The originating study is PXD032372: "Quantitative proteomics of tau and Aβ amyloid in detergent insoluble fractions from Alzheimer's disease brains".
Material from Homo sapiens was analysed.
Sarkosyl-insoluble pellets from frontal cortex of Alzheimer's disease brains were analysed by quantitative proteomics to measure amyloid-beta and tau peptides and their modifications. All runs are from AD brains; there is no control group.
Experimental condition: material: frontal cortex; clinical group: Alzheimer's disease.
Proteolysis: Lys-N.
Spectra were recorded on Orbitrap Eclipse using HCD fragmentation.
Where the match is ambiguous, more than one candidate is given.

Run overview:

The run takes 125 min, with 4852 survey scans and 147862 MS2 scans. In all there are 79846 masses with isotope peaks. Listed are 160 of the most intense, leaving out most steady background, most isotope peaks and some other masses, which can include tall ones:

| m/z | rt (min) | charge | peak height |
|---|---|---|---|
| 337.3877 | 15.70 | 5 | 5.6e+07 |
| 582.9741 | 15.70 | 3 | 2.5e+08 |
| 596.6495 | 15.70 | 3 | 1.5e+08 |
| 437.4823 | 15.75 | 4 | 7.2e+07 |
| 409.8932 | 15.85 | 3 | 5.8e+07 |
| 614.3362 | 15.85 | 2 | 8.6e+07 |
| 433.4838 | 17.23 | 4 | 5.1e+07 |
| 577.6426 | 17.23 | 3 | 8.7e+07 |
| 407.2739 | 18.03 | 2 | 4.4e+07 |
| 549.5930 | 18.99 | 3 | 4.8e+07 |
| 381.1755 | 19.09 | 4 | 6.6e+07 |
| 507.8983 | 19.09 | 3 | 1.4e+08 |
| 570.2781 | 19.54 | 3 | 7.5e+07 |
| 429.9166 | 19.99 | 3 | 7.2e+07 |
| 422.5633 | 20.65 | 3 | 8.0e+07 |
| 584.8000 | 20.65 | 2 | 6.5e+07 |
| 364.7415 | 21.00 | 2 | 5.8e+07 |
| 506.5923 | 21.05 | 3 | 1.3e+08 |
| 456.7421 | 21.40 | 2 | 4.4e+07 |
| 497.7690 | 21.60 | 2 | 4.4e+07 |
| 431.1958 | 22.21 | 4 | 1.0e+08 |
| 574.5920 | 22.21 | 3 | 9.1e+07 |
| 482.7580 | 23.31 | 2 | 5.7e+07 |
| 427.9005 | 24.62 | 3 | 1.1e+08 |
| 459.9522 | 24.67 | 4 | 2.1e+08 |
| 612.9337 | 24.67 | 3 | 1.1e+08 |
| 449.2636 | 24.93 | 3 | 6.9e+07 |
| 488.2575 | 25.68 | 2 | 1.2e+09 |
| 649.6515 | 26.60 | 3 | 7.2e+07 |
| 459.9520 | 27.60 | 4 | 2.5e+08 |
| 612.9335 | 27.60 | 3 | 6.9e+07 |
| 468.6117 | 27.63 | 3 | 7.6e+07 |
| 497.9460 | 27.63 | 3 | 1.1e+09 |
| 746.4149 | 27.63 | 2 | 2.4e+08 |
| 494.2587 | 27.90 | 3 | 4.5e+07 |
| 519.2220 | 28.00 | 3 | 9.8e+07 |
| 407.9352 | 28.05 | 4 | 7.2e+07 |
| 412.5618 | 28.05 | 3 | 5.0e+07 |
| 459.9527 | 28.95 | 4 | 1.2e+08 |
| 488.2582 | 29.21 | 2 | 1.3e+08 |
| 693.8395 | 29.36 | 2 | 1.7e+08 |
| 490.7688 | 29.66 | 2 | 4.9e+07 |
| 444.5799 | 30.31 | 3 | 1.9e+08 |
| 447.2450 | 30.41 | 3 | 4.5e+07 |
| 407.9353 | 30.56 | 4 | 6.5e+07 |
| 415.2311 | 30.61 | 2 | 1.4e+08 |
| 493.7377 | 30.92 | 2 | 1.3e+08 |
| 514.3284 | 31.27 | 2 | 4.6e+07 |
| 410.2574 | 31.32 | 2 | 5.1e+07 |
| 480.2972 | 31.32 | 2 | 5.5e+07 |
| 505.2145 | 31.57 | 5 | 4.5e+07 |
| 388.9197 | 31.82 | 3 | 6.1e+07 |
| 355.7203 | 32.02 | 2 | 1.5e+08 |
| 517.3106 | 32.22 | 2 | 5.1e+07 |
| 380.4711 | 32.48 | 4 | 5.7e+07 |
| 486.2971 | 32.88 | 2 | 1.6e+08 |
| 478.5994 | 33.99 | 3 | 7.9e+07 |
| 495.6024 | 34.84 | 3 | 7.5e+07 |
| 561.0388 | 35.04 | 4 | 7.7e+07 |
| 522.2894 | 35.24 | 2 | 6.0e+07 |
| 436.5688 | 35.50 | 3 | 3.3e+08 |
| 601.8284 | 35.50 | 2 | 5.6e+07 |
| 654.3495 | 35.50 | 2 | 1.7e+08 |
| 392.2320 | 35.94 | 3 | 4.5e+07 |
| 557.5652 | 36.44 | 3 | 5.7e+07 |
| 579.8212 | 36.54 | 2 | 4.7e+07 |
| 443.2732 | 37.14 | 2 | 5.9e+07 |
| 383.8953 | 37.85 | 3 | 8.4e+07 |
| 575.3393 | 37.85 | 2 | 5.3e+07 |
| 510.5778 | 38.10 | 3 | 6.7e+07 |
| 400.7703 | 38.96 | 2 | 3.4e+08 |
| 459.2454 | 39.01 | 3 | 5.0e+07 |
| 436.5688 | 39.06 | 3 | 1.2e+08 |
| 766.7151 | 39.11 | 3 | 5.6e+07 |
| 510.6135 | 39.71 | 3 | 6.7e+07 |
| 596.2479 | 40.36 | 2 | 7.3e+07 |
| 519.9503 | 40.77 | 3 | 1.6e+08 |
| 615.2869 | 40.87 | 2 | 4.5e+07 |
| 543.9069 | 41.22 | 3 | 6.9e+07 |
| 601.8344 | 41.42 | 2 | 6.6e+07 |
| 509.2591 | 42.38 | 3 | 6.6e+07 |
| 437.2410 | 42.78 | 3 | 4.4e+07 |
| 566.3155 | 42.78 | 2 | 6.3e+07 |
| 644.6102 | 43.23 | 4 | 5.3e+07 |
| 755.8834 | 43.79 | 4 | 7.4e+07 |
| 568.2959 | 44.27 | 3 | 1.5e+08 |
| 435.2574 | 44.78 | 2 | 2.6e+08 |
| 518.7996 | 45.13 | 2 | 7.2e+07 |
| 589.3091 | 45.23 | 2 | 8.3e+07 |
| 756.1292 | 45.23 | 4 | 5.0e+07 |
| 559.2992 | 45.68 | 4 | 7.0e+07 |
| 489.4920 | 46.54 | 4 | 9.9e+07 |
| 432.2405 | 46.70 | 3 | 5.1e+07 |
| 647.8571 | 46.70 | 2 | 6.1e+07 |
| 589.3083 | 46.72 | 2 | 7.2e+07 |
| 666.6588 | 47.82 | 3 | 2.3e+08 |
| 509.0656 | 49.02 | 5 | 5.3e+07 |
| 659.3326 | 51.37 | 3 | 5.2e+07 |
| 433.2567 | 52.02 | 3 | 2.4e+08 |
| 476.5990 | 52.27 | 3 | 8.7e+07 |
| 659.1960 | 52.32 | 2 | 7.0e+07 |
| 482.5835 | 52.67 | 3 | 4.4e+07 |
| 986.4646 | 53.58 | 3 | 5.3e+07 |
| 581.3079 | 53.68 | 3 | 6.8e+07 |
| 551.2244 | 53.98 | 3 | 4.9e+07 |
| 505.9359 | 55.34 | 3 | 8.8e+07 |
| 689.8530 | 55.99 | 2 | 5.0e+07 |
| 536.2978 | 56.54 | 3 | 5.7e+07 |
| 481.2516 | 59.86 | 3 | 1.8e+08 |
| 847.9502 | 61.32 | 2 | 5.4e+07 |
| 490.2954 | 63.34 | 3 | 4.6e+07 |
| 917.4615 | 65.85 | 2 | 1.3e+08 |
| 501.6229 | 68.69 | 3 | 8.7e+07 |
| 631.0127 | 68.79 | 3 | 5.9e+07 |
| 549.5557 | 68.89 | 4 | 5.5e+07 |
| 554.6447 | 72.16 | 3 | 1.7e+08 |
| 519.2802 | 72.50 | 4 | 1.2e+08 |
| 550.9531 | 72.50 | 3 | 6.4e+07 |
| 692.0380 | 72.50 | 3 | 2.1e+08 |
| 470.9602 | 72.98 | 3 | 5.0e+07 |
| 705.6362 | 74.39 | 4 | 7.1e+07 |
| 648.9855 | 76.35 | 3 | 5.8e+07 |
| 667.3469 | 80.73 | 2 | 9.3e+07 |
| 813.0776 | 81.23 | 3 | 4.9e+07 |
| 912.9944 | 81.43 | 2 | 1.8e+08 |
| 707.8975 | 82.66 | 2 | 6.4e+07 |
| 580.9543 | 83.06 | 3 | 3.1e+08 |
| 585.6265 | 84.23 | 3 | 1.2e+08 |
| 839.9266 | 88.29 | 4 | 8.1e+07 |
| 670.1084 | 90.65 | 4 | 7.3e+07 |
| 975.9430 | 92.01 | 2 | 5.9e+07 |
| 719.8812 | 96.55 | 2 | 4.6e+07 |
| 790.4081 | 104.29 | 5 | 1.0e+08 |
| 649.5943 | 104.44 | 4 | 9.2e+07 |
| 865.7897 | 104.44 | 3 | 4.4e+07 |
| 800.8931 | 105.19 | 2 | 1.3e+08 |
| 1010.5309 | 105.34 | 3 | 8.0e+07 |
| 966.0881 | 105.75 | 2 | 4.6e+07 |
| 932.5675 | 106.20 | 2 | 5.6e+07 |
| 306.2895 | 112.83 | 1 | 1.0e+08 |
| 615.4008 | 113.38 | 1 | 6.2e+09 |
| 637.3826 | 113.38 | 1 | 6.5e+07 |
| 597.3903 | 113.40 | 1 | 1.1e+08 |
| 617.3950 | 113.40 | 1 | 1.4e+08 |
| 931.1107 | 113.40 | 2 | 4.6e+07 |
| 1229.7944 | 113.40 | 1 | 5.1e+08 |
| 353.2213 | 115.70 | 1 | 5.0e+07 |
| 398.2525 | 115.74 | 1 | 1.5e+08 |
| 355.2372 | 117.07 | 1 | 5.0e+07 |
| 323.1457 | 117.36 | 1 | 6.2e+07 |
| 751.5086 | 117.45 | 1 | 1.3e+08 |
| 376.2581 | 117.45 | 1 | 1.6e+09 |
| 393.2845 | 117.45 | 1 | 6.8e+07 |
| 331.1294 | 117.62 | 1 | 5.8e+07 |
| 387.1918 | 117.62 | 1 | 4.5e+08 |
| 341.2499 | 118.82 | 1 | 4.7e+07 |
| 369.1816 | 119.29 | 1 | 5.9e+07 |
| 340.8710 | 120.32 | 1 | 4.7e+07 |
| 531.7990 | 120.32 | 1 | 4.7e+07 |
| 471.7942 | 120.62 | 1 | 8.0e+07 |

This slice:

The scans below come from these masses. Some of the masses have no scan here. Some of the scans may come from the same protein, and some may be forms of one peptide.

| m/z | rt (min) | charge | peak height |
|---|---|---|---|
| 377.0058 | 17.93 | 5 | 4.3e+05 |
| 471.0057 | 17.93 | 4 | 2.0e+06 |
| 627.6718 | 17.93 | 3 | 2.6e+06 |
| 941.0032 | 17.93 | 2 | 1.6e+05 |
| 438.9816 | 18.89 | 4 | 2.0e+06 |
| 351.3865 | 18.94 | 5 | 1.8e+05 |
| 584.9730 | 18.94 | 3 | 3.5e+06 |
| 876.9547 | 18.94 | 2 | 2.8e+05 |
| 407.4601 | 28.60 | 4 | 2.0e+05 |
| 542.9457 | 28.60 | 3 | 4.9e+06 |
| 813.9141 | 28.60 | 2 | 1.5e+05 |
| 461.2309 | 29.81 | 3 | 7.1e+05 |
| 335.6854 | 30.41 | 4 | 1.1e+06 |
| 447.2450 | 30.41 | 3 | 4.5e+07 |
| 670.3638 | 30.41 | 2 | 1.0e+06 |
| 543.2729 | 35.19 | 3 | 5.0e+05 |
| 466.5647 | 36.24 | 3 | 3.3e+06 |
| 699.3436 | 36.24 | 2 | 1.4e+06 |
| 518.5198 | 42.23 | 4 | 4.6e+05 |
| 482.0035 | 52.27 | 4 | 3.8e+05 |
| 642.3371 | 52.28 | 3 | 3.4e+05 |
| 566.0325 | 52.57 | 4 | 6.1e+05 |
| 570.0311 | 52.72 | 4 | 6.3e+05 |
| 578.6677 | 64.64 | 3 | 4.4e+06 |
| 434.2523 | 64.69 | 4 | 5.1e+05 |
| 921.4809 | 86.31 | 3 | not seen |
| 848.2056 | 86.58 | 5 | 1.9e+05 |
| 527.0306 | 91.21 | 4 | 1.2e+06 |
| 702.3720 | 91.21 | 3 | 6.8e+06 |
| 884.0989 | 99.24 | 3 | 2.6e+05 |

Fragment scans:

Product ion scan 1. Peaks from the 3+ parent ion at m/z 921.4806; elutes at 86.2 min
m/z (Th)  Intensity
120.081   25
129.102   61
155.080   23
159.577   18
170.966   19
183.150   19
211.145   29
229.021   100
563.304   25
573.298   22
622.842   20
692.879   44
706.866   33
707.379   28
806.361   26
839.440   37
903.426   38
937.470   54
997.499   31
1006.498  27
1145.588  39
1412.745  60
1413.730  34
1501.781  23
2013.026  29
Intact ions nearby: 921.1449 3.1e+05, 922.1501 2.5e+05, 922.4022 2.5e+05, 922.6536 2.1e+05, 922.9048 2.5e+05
Peak annotations: {"b12": 1145.588, "b12^2": 573.298, "b15 +PGI": 1412.745, "b15^2": 706.866, "b18^2 +PPA": 839.440, "y2-18": 211.145, "y15-18": 1501.781}
Call: KDAASSTKVDAAPGIPPAVESIQDSPLP with an M+1 precursor, 0.60
From: Tubulin-specific chaperone C (TBCC, Q15814), if the peptide is right

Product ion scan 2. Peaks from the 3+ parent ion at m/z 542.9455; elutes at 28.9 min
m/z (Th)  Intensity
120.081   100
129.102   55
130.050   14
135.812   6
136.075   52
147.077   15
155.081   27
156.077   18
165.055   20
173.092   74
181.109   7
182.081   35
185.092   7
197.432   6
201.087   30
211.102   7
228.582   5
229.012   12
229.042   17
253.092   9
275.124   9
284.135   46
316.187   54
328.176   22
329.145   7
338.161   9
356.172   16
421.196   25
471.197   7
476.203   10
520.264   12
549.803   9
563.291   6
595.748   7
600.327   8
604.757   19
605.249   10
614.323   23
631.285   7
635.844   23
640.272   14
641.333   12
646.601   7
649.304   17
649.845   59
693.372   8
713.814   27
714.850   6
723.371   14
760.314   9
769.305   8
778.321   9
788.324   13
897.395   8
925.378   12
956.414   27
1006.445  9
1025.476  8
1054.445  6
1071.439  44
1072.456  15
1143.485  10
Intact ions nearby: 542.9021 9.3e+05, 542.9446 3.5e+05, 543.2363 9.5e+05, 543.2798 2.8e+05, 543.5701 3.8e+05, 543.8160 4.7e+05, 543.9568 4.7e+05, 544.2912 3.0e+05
Peak annotations: {"y1 +Y": 182.081, "y2 +F": 329.145, "b10^2": 549.803, "b11^2 +E": 614.323, "b12^2 +A": 649.845, "b13^2 +F": 723.371, "b12-17^2": 641.333, "immonium F": 120.081, "immonium Y": 136.075}
Call: KTKANNRVADEAFY, 0.90
From: Clathrin light chain A (CLTA, P09496)

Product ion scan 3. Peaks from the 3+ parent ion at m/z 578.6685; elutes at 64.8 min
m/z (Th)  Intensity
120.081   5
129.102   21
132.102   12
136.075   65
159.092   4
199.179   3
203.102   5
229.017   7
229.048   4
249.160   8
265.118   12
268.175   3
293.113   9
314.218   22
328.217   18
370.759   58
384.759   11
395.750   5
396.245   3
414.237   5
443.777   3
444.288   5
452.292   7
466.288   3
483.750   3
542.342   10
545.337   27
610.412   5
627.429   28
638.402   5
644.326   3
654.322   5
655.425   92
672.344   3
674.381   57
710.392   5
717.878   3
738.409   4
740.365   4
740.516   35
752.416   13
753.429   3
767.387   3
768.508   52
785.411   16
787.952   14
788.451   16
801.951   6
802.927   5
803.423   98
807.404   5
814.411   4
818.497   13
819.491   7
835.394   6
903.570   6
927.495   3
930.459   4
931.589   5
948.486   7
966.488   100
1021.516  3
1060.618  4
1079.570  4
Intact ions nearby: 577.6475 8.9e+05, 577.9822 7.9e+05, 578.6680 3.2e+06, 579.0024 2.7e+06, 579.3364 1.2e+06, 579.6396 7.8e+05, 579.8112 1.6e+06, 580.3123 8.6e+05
Peak annotations: {"y1 +L": 132.102, "y4 +RGV": 444.288, "y5 +T": 545.337, "y6 +E": 674.381, "y7 +E": 803.423, "y8 +Y": 966.488, "y8^2": 483.750, "y9 +I": 1079.570, "b5": 542.342, "b6 +L": 655.425, "b6^2": 328.217, "b7 +I": 768.508, "b7^2": 384.759, "b8^2 +Y": 466.288, "b9 +E": 1060.618, "b13^2": 752.416, "b14^2 +V": 801.951, "y7-18": 785.411, "y8-18": 948.486, "b2-17": 268.175, "b6-17": 638.402, "a6": 627.429, "a7": 740.516, "internal YE-28": 265.118, "internal YE": 293.113, "immonium Y": 136.075}
Call: KRISGLIYEETRGVL, 0.99
From: Histone H4 (H4C1, P62805)

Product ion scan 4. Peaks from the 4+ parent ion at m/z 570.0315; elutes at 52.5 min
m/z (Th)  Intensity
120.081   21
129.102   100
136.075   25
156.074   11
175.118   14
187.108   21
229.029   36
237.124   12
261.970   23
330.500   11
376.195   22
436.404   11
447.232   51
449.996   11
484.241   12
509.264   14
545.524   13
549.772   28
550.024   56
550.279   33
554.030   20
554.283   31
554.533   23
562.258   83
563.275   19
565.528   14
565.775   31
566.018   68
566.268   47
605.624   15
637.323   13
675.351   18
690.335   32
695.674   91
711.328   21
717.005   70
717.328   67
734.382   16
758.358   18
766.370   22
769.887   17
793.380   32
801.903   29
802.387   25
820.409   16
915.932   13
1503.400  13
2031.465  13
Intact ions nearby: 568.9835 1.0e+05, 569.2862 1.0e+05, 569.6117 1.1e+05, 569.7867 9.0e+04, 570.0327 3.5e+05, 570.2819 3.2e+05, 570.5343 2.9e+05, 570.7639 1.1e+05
Peak annotations: {"y1 +R": 175.118, "y3 +NS": 376.195, "y4 +A": 447.232, "y5 +D": 562.258, "y6 +L": 675.351, "y11^2": 637.323, "y17^3": 717.005, "b11^2": 766.370, "b12^2 +A": 801.903, "b14^2 +LD": 915.932, "b12-17^2": 793.380, "parent-64^4": 554.030, "parent-18^4": 565.528, "parent-17^4": 565.775, "parent-64^4 isotope": 554.283, "parent-64^4 2nd isotope": 554.533}
Call: KWREEQM[Oxidation]ERLEALDANSR, 0.90
From: Clathrin light chain A (CLTA, P09496)

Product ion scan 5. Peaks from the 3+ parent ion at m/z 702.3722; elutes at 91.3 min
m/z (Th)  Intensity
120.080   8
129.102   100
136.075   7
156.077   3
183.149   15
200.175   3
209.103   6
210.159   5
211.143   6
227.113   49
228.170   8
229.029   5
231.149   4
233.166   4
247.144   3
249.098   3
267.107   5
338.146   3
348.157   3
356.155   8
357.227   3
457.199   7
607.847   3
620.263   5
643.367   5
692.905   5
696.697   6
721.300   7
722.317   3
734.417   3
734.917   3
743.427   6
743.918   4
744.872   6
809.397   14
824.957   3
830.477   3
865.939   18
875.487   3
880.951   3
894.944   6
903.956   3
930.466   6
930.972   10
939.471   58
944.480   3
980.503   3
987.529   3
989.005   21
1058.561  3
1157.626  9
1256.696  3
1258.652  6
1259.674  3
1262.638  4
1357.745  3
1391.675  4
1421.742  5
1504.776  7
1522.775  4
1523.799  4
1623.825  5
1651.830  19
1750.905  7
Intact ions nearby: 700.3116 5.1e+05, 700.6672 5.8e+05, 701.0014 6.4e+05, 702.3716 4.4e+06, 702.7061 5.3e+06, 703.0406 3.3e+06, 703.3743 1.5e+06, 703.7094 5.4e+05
Peak annotations: {"y2 +HA": 227.113, "y3 +E": 356.155, "y4 +T": 457.199, "y5 +Y": 620.263, "y13^2": 744.872, "y14^2 +E": 809.397, "y15^2 +L": 865.939, "y16^2 +F": 939.471, "y17^2 +V": 989.005, "b2 +KV": 228.170, "b7": 830.477, "b10^2 +IRD": 607.847, "b11^2 +A": 643.367, "b12^2 +V": 692.905, "b13^2 +T": 743.427, "b14^2 +Y": 824.957, "b15^2 +T": 875.487, "y2-18": 209.103, "y3-18": 338.146, "y16-18^2": 930.466, "y17-17^2": 980.503, "b2-18": 210.159, "b2-17": 211.143, "b3-18": 357.227, "b13-18^2": 734.417, "b13-17^2": 734.917, "a2": 200.175, "parent-17^3": 696.697, "internal VF": 247.144, "internal EH-18": 249.098, "internal EH": 267.107, "immonium F": 120.080, "immonium Y": 136.075, "y16-18^2 isotope": 930.972}
Call: KVFLENVIRDAVTYTEHA, 0.99
From: Histone H4 (H4C1, P62805)

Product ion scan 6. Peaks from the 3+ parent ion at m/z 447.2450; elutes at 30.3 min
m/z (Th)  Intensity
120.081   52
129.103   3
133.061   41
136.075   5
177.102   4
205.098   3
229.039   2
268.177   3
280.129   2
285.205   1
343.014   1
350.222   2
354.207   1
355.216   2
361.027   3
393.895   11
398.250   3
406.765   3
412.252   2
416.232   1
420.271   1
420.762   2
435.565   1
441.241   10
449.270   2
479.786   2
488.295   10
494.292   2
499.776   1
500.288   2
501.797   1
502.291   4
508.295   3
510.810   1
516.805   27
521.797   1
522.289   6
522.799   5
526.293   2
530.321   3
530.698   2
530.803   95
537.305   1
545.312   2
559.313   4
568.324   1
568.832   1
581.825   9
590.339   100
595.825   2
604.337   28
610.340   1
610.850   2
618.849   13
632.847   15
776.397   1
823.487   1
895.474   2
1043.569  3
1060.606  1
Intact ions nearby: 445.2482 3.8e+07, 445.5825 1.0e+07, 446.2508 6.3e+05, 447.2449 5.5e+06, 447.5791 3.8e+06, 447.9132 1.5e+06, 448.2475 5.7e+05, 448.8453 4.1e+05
Peak annotations: {"y2 +GG": 133.061, "y3 +F": 280.129, "b2 +KR": 285.205, "b7^2": 420.762, "b8^2 +Y": 502.291, "b9 +G": 1060.606, "b9^2": 530.803, "b10^2 +F": 604.337, "b11^2 +G": 632.847, "b2-17": 268.177, "b6-18^2": 355.216, "b7-17": 823.487, "b7-17^2": 412.252, "b9-17": 1043.569, "b9-18^2": 521.797, "b9-17^2": 522.289, "b10-17^2": 595.825, "parent-18^3": 441.241, "internal GF-28": 177.102, "internal GF": 205.098, "immonium F": 120.081, "immonium Y": 136.075}
Call: KRQGRTLYGFGG, 0.99
From: Histone H4 (H4C1, P62805)

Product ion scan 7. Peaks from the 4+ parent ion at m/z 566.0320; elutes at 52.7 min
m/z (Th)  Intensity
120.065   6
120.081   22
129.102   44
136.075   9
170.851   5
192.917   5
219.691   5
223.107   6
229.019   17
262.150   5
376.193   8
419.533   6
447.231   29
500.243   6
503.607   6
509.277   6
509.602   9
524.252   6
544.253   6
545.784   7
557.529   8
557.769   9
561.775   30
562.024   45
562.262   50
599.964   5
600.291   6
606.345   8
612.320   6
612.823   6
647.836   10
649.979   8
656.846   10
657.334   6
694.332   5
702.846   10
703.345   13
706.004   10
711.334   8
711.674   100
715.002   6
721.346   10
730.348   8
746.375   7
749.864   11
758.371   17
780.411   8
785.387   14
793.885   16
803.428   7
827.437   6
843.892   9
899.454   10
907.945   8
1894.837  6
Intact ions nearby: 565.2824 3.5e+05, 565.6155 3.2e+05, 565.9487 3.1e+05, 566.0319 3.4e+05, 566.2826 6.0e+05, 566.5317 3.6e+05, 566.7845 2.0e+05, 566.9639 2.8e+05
Relative to scan 4, the neutral mass is about 16.00 Da lighter. The peaks in common include that scan's y3, y4 and y5. Shifted by that mass, divided by the ion's charge: scan 4's b11^2 to 758.371, b14^2 to 907.945, y17^3 to 711.674.
Peak annotations: {"y2 +SR": 262.150, "y3 +N": 376.193, "y4 +A": 447.231, "y5 +D": 562.262, "y7 +AL": 746.375, "y12^2": 702.846, "y17^3": 711.674, "b11^2": 758.371, "b12^2 +A": 793.885, "b14^2 +LD": 907.945, "y6-18": 657.334, "y12-17^2": 694.332, "b11-17^2": 749.864, "parent-17^4": 561.775, "parent-17^4 isotope": 562.024, "y12^2 isotope": 703.345}
Call: KWREEQMERLEALDANSR, 0.90
From: Clathrin light chain A (CLTA, P09496)

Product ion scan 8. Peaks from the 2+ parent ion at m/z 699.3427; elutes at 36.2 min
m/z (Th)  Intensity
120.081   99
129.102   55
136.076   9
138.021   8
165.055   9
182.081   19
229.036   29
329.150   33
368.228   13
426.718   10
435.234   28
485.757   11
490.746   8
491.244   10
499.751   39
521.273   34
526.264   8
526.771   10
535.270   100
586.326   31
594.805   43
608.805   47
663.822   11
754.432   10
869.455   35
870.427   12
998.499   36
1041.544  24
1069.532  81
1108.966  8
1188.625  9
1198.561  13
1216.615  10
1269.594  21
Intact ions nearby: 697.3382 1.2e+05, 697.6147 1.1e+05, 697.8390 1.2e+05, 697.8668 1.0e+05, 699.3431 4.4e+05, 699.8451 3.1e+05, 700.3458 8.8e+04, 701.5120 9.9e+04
Relative to scan 2, the neutral mass is about 229.14 Da lighter. The peaks in common include scan 2's y1 and y2. Shifted by that mass, divided by the ion's charge: that scan's b10^2 to 435.234 (b8^2 here), b11^2 to 499.751 (b9^2 here), b12^2 to 535.270 (b10^2 here), b13^2 to 608.805 (b11^2 here).
Peak annotations: {"y1 +Y": 182.081, "y2 +F": 329.150, "y10": 1198.561, "y11 +A": 1269.594, "b7": 754.432, "b8 +D": 869.455, "b8^2": 435.234, "b9 +E": 998.499, "b9^2": 499.751, "b10 +A": 1069.532, "b10^2": 535.270, "b11 +F": 1216.615, "b11^2": 608.805, "b8-17^2": 426.718, "b9-18^2": 490.746, "b9-17^2": 491.244, "b10-18^2": 526.264, "a10": 1041.544, "immonium F": 120.081, "immonium Y": 136.076}
Call: KANNRVADEAFY, 0.99
From: Clathrin light chain A (CLTA, P09496)

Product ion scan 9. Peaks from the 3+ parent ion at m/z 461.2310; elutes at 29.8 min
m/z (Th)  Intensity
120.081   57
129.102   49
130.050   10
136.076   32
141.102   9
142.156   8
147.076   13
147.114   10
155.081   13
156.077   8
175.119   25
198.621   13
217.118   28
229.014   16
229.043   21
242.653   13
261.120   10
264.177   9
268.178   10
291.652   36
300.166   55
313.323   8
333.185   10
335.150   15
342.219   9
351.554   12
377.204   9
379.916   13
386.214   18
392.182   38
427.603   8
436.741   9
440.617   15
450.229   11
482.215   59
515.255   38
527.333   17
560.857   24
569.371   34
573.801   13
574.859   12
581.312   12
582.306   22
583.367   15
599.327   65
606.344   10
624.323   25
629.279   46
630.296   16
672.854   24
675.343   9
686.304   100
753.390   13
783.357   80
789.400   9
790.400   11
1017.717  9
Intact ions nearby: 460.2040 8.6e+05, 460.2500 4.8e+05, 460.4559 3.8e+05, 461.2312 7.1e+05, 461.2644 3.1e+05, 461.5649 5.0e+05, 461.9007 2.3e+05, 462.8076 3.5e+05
Peak annotations: {"y1 +R": 175.119, "y2 +C[Carbamidomethyl]": 335.150, "y3 +F": 482.215, "y4 +F": 629.279, "y5 +G": 686.304, "y6 +P": 783.357, "y6^2": 392.182, "b4^2": 242.653, "b5 +D": 599.327, "b5^2": 300.166, "b7 +PG": 753.390, "b7^2": 377.204, "b2-17": 268.178, "b3-17^2": 198.621, "b5-18": 581.312, "b5-17": 582.306, "b5-17^2": 291.652, "internal PG": 155.081, "immonium F": 120.081}
Call: KRQADPGFFC[Carbamidomethyl]R, 0.99
From: Phosphomevalonate kinase (PMVK, Q15126)

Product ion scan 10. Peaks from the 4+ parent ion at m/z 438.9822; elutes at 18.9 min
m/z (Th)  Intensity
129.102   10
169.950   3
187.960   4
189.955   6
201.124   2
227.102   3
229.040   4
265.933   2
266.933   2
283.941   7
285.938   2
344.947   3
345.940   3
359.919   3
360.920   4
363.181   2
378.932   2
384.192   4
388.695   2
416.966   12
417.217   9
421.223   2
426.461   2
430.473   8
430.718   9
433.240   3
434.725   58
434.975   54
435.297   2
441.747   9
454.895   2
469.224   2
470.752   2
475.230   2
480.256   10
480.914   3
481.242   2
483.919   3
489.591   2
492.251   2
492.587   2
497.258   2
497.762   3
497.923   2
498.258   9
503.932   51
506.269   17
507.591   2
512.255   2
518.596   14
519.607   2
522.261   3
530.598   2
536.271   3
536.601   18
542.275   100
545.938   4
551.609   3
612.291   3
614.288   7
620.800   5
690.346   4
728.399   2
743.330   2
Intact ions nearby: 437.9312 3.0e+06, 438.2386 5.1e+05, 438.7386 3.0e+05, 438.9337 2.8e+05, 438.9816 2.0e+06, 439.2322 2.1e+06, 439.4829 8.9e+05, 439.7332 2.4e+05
Peak annotations: {"y7^2": 441.747, "y8^2 +E": 506.269, "y10^2 +ND": 620.800, "y12^3 +LR": 503.932, "y13^3 +D": 542.275, "y6-17": 728.399, "y8-18^2": 497.258, "y10-17^2": 612.291, "y11-17^2": 690.346, "b2-17": 227.102, "b6-17^2": 363.181, "parent-17^4": 434.725, "parent-17^4 isotope": 434.975, "y8-18^2 isotope": 497.762}
Call: KDLRNDEHTRRELA, 0.90
From: Transforming protein RhoA (RHOA, P61586)

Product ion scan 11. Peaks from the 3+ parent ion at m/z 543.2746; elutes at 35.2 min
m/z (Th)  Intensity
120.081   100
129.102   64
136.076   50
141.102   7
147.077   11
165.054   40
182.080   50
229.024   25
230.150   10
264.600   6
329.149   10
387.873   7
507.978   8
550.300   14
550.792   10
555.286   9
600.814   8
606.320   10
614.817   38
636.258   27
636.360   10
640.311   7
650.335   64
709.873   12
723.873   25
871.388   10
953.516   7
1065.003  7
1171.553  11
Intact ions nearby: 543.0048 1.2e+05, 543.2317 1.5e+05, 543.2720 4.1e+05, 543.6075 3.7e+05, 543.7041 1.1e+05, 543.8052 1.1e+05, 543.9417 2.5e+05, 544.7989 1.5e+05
Peak annotations: {"y1 +Y": 182.080, "y2 +F": 329.149, "b2 +KT": 230.150, "b10^2": 550.300, "b11^2 +E": 614.817, "b12^2 +A": 650.335, "b13^2 +F": 723.873, "immonium F": 120.081, "immonium Y": 136.076}
Call: KTKANN[Deamidated]RVADEAFY, 0.45; or KTKAN[Deamidated]NRVADEAFY, 0.40
The doubt is over which residue is modified.
From: Clathrin light chain A (CLTA, P09496)

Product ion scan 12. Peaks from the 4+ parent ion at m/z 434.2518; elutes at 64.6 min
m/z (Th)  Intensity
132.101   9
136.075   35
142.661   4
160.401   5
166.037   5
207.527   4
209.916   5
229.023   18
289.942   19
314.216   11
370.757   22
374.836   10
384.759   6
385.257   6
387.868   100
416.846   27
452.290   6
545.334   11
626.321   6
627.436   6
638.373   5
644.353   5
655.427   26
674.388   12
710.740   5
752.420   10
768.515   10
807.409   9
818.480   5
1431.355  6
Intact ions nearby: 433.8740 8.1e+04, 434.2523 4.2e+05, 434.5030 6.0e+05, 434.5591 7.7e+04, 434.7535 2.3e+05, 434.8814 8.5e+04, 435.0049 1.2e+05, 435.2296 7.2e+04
The same neutral mass as scan 3, in a different charge state and at about the same time. The peaks in common include that scan's b6, b7, b7^2, b13^2, y1, y5 and y6.
Peak annotations: {"y1 +L": 132.101, "y5": 545.334, "y6 +E": 674.388, "b6": 655.427, "b7 +I": 768.515, "b7^2": 384.759, "b13^2": 752.420, "a6": 627.436, "immonium Y": 136.075}
Call: KRISGLIYEETRGVL, 0.90
From: Histone H4 (H4C1, P62805)

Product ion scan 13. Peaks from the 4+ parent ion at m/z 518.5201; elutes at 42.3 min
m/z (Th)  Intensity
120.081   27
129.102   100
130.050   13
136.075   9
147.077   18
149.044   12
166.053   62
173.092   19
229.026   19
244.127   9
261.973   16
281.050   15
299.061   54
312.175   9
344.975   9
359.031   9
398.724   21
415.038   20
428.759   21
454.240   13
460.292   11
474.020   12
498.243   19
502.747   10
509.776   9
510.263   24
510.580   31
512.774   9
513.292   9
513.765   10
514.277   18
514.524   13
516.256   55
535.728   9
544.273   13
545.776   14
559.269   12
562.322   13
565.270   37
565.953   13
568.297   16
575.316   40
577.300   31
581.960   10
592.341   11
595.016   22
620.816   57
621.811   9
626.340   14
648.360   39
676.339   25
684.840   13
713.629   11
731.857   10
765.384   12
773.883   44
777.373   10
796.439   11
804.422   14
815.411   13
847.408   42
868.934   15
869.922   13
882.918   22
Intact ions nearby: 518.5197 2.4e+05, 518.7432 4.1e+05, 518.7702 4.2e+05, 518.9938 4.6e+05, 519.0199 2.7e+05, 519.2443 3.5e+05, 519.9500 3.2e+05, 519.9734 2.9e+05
Peak annotations: {"y4": 498.243, "y5 +K": 626.340, "y7 +GL": 796.439, "y7^2": 398.724, "y9^2 +ID": 512.774, "y10^2 +E": 577.300, "y11^2 +S": 620.816, "y12^2 +Q": 684.840, "b4": 460.292, "b5 +D": 575.316, "y1-18": 130.050, "y10-18^2": 568.297, "y12-17^2": 676.339, "immonium F": 120.081}
Call: KFLADQQSEIDGLKGRHE, 0.99
From: Nucleoprotein TPR (TPR, P12270)

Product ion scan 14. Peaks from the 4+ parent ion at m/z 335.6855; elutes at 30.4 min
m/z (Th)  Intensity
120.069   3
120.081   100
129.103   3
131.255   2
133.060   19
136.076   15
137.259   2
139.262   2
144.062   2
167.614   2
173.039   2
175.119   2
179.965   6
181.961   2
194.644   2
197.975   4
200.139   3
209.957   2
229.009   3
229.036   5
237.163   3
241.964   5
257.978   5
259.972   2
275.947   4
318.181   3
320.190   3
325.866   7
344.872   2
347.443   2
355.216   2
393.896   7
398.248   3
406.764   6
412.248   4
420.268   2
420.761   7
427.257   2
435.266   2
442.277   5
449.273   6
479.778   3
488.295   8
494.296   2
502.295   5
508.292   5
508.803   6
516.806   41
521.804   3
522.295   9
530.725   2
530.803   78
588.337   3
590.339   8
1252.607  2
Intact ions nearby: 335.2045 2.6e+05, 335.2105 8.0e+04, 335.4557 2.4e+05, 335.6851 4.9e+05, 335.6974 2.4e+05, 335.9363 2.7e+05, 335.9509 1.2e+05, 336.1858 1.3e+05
Same neutral mass as scan 6, in a different charge state and at about the same time. Shared peaks include scan 6's b7^2, b8^2, b9^2 and y2.
Peak annotations: {"y2 +GG": 133.060, "b7^2": 420.761, "b8^2 +Y": 502.295, "b9^2 +G": 530.803, "b6-18^2": 355.216, "b7-17^2": 412.248, "b9-18^2": 521.804, "b9-17^2": 522.295, "immonium F": 120.081, "immonium Y": 136.076}
Call: KRQGRTLYGFGG, 0.90
From: Histone H4 (H4C1, P62805)

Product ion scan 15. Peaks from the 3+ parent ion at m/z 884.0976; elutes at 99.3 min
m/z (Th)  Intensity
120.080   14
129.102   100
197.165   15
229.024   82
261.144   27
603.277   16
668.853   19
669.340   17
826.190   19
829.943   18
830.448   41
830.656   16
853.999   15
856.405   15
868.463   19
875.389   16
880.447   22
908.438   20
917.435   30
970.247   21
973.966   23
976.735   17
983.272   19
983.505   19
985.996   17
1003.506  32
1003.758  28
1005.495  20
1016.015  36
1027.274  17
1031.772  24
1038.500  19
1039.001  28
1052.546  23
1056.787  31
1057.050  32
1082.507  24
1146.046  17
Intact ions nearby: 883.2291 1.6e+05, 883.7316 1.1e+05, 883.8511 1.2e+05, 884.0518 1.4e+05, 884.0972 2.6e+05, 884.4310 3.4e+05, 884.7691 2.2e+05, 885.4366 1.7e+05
Peak annotations: {"y2 +LE": 261.144, "b2^2 +KK": 129.102, "b10": 983.505, "b17^2": 917.435, "b18^2 +L": 973.966, "b19^2 +E": 1038.500, "b21^2 +SQ": 1146.046, "b17-18^2": 908.438, "immonium F": 120.080, "b19^2 isotope": 1039.001}
Call: KKAEGDLGPSWVC[Carbamidomethyl]GFSNLESQVLE, 0.90
From: Tubulin-specific chaperone C (TBCC, Q15814)

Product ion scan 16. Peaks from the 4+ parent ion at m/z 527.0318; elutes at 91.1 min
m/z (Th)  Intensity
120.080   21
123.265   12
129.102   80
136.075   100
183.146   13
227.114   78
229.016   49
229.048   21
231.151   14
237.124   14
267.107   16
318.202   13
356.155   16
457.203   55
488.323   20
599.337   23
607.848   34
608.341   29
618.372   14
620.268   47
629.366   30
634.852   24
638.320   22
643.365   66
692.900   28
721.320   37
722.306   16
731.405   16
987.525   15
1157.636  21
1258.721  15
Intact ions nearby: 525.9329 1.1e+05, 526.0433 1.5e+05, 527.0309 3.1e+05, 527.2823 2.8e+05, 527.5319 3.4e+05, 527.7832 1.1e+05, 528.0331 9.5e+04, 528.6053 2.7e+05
Same neutral mass as scan 5, in a different charge state and at about the same time. Recurring here: that scan's b10^2, b11^2, b12^2, y2, y3, y4 and y5.
Peak annotations: {"y2 +HA": 227.114, "y3 +E": 356.155, "y4 +T": 457.203, "y5 +Y": 620.268, "y6 +T": 721.320, "y11^2": 638.320, "b4": 488.323, "b6 +EN": 731.405, "b10^2": 607.848, "b11^2 +A": 643.365, "b12^2 +V": 692.900, "b10-17^2": 599.337, "b11-17^2": 634.852, "internal EH": 267.107, "immonium F": 120.080, "immonium Y": 136.075}
Call: KVFLENVIRDAVTYTEHA, 0.99
From: Histone H4 (H4C1, P62805)

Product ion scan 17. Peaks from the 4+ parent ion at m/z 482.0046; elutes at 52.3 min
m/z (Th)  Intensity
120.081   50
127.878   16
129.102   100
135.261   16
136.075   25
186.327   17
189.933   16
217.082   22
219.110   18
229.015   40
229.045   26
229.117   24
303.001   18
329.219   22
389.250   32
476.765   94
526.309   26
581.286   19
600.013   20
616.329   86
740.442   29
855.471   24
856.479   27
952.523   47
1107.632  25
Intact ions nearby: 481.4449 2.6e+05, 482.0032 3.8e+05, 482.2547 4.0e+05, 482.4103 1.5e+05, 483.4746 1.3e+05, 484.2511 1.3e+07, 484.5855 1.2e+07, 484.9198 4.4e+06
Peak annotations: {"y3 +TRL": 389.250, "y4 +H": 526.309, "y6 +TL": 740.442, "y7 +D": 855.471, "y8 +P": 952.523, "y8^2": 476.765, "b3 +KVT": 329.219, "b6 +ATD": 616.329, "internal TD": 217.082, "internal DL": 229.117}
Call: KVTATDLDEPDTLHTRL, 0.90
From: Desmocollin-1 (DSC1, Q08554), a common contaminant

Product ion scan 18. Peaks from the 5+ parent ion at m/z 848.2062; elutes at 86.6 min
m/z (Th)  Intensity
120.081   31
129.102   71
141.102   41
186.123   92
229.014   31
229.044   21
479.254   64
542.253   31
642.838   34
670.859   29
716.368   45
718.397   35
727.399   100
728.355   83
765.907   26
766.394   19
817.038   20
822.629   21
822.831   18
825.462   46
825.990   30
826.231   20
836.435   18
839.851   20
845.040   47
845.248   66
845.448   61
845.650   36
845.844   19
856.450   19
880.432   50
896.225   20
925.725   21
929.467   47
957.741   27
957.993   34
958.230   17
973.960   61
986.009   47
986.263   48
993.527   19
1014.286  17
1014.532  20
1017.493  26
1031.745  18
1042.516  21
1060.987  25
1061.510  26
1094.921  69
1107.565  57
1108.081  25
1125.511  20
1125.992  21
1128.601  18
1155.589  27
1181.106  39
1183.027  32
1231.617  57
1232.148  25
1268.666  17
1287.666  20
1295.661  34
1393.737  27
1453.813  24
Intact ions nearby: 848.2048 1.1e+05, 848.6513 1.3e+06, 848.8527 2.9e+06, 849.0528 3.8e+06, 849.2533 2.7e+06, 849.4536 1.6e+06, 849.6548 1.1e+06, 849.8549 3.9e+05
Peak annotations: {"y16^2": 973.960, "y17^2 +S": 1017.493, "y18^2 +S": 1060.987, "y19^2 +E": 1125.511, "y20^2 +D": 1183.027, "b12^2": 642.838, "b13^2 +F": 716.368, "b14^2 +V": 765.907, "b16^2 +ND": 880.432, "immonium F": 120.081}
Call: KTKANNRAAEEAFVNDIDESSPGTEWERVARLC[Carbamidomethyl]DFNP, 0.90
From: a variant or close relative of Clathrin light chain A (CLTA, P09496)

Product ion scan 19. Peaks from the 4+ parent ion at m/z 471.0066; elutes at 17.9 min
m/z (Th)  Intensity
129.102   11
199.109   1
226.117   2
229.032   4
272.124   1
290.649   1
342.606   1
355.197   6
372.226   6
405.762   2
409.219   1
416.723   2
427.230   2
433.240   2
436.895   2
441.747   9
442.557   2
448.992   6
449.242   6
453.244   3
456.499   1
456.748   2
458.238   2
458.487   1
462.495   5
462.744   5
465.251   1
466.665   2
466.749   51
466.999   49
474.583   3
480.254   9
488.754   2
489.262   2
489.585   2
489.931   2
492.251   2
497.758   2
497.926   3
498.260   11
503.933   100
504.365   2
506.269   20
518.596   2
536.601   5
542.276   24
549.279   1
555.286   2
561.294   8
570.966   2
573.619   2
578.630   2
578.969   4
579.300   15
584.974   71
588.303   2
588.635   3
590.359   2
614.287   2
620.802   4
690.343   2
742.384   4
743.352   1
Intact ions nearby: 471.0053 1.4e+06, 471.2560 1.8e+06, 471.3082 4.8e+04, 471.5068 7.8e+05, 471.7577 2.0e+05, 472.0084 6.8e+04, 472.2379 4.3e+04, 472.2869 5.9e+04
Compared with scan 10, the neutral mass is about 128.10 Da heavier. Shared peaks include that scan's y7^2, y8^2, y10^2, y12^3 and y13^3.
Peak annotations: {"y7^2": 441.747, "y8^2 +E": 506.269, "y10^2 +ND": 620.802, "y12^3 +LR": 503.933, "y13^3 +D": 542.276, "y14^3 +K": 584.974, "b2^2 +KK": 129.102, "b3 +D": 372.226, "b11^3": 465.251, "y8-17^2": 497.758, "y11-17^2": 690.343, "b3-17": 355.197, "b7-17^2": 427.230, "parent-17^4": 466.749, "parent-17^4 isotope": 466.999}
Call: KKDLRNDEHTRRELA, 0.99
From: Transforming protein RhoA (RHOA, P61586)

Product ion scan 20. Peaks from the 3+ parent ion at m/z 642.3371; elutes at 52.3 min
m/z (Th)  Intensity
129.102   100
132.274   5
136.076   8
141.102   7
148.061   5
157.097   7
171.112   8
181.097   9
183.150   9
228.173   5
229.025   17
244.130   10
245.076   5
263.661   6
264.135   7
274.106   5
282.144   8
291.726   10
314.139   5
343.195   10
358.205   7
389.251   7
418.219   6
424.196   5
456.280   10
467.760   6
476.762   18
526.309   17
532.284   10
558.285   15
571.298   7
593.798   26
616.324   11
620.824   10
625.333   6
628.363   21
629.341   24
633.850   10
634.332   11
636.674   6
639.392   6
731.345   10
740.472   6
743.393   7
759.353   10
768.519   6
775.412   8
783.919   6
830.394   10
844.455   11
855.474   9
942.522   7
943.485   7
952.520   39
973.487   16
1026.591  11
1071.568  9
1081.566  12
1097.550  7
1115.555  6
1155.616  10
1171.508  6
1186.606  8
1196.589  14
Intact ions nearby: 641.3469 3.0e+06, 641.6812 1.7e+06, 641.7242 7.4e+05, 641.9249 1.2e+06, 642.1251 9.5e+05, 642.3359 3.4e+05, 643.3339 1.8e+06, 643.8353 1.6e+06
The same neutral mass as scan 17, in a different charge state and at about the same time. Shared peaks include that scan's b6, y3, y4, y7, y8 and y8^2.
Peak annotations: {"y3 +TRL": 389.251, "y4 +H": 526.309, "y4^2": 263.661, "y5 +L": 639.392, "y7 +DT": 855.474, "y8 +P": 952.520, "y8^2": 476.762, "y9 +E": 1081.566, "y10 +D": 1196.589, "b2 +KV": 228.173, "b6": 616.324, "b8 +LD": 844.455, "b9 +E": 973.487, "y8-18^2": 467.760, "y9-18^2": 532.284, "parent-17^3": 636.674}
Call: KVTATDLDEPDTLHTRL, 0.99
From: Desmocollin-1 (DSC1, Q08554), a common contaminant

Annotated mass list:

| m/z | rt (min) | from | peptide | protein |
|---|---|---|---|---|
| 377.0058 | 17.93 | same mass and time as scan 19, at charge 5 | KKDLRNDEHTRRELA | RHOA |
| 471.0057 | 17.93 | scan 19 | KKDLRNDEHTRRELA | RHOA |
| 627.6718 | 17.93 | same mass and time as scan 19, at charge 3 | KKDLRNDEHTRRELA | RHOA |
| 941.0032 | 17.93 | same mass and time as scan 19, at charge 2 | KKDLRNDEHTRRELA | RHOA |
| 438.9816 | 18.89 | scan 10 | KDLRNDEHTRRELA | RHOA |
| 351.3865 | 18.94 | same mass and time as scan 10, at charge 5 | KDLRNDEHTRRELA | RHOA |
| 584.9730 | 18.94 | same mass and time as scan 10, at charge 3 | KDLRNDEHTRRELA | RHOA |
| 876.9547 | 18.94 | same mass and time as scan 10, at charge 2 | KDLRNDEHTRRELA | RHOA |
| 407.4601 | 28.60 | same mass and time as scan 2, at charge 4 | KTKANNRVADEAFY | CLTA |
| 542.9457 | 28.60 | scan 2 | KTKANNRVADEAFY | CLTA |
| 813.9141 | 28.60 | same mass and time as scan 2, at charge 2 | KTKANNRVADEAFY | CLTA |
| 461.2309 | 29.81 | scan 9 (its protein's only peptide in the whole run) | KRQADPGFFC[Carbamidomethyl]R | PMVK (rests on one peptide) |
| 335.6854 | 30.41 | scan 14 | KRQGRTLYGFGG | H4C1 |
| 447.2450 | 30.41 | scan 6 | KRQGRTLYGFGG | H4C1 |
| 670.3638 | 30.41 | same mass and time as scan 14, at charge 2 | KRQGRTLYGFGG | H4C1 |
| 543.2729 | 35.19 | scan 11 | KTKANN[Deamidated]RVADEAFY (site uncertain) | CLTA |
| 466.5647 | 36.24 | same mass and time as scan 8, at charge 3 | KANNRVADEAFY | CLTA |
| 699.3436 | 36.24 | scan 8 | KANNRVADEAFY | CLTA |
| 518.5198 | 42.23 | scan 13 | KFLADQQSEIDGLKGRHE | TPR |
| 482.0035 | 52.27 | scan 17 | KVTATDLDEPDTLHTRL | DSC1, a contaminant |
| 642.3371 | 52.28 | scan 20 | KVTATDLDEPDTLHTRL | DSC1, a contaminant |
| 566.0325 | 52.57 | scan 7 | KWREEQMERLEALDANSR | CLTA |
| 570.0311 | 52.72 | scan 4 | KWREEQM[Oxidation]ERLEALDANSR | CLTA |
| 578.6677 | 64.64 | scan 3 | KRISGLIYEETRGVL | H4C1 |
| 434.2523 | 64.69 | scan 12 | KRISGLIYEETRGVL | H4C1 |
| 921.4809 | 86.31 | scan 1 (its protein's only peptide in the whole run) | KDAASSTKVDAAPGIPPAVESIQDSPLP with an M+1 precursor (uncertain) | TBCC, if the peptide is right (rests on one peptide) |
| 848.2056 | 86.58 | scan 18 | KTKANNRAAEEAFVNDIDESSPGTEWERVARLC[Carbamidomethyl]DFNP | a variant or close relative of CLTA |
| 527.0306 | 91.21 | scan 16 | KVFLENVIRDAVTYTEHA | H4C1 |
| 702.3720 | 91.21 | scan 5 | KVFLENVIRDAVTYTEHA | H4C1 |
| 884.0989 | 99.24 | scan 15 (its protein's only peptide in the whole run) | KKAEGDLGPSWVC[Carbamidomethyl]GFSNLESQVLE | TBCC (rests on one peptide) |

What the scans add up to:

- Scans 2, 4, 7, 8, 11 and 18: 4 peptides of Clathrin light chain A (CLTA, P09496) or of its close relatives.
- Scans 3, 5, 6, 12, 14 and 16: 3 peptides of Histone H4 (H4C1, P62805). These scans cover residues 45-77 and 92-103 of its 103 residues.
- Scans 10 and 19: 2 peptides of Transforming protein RhoA (RHOA, P61586). These scans cover residues 118-132 of its 193 residues.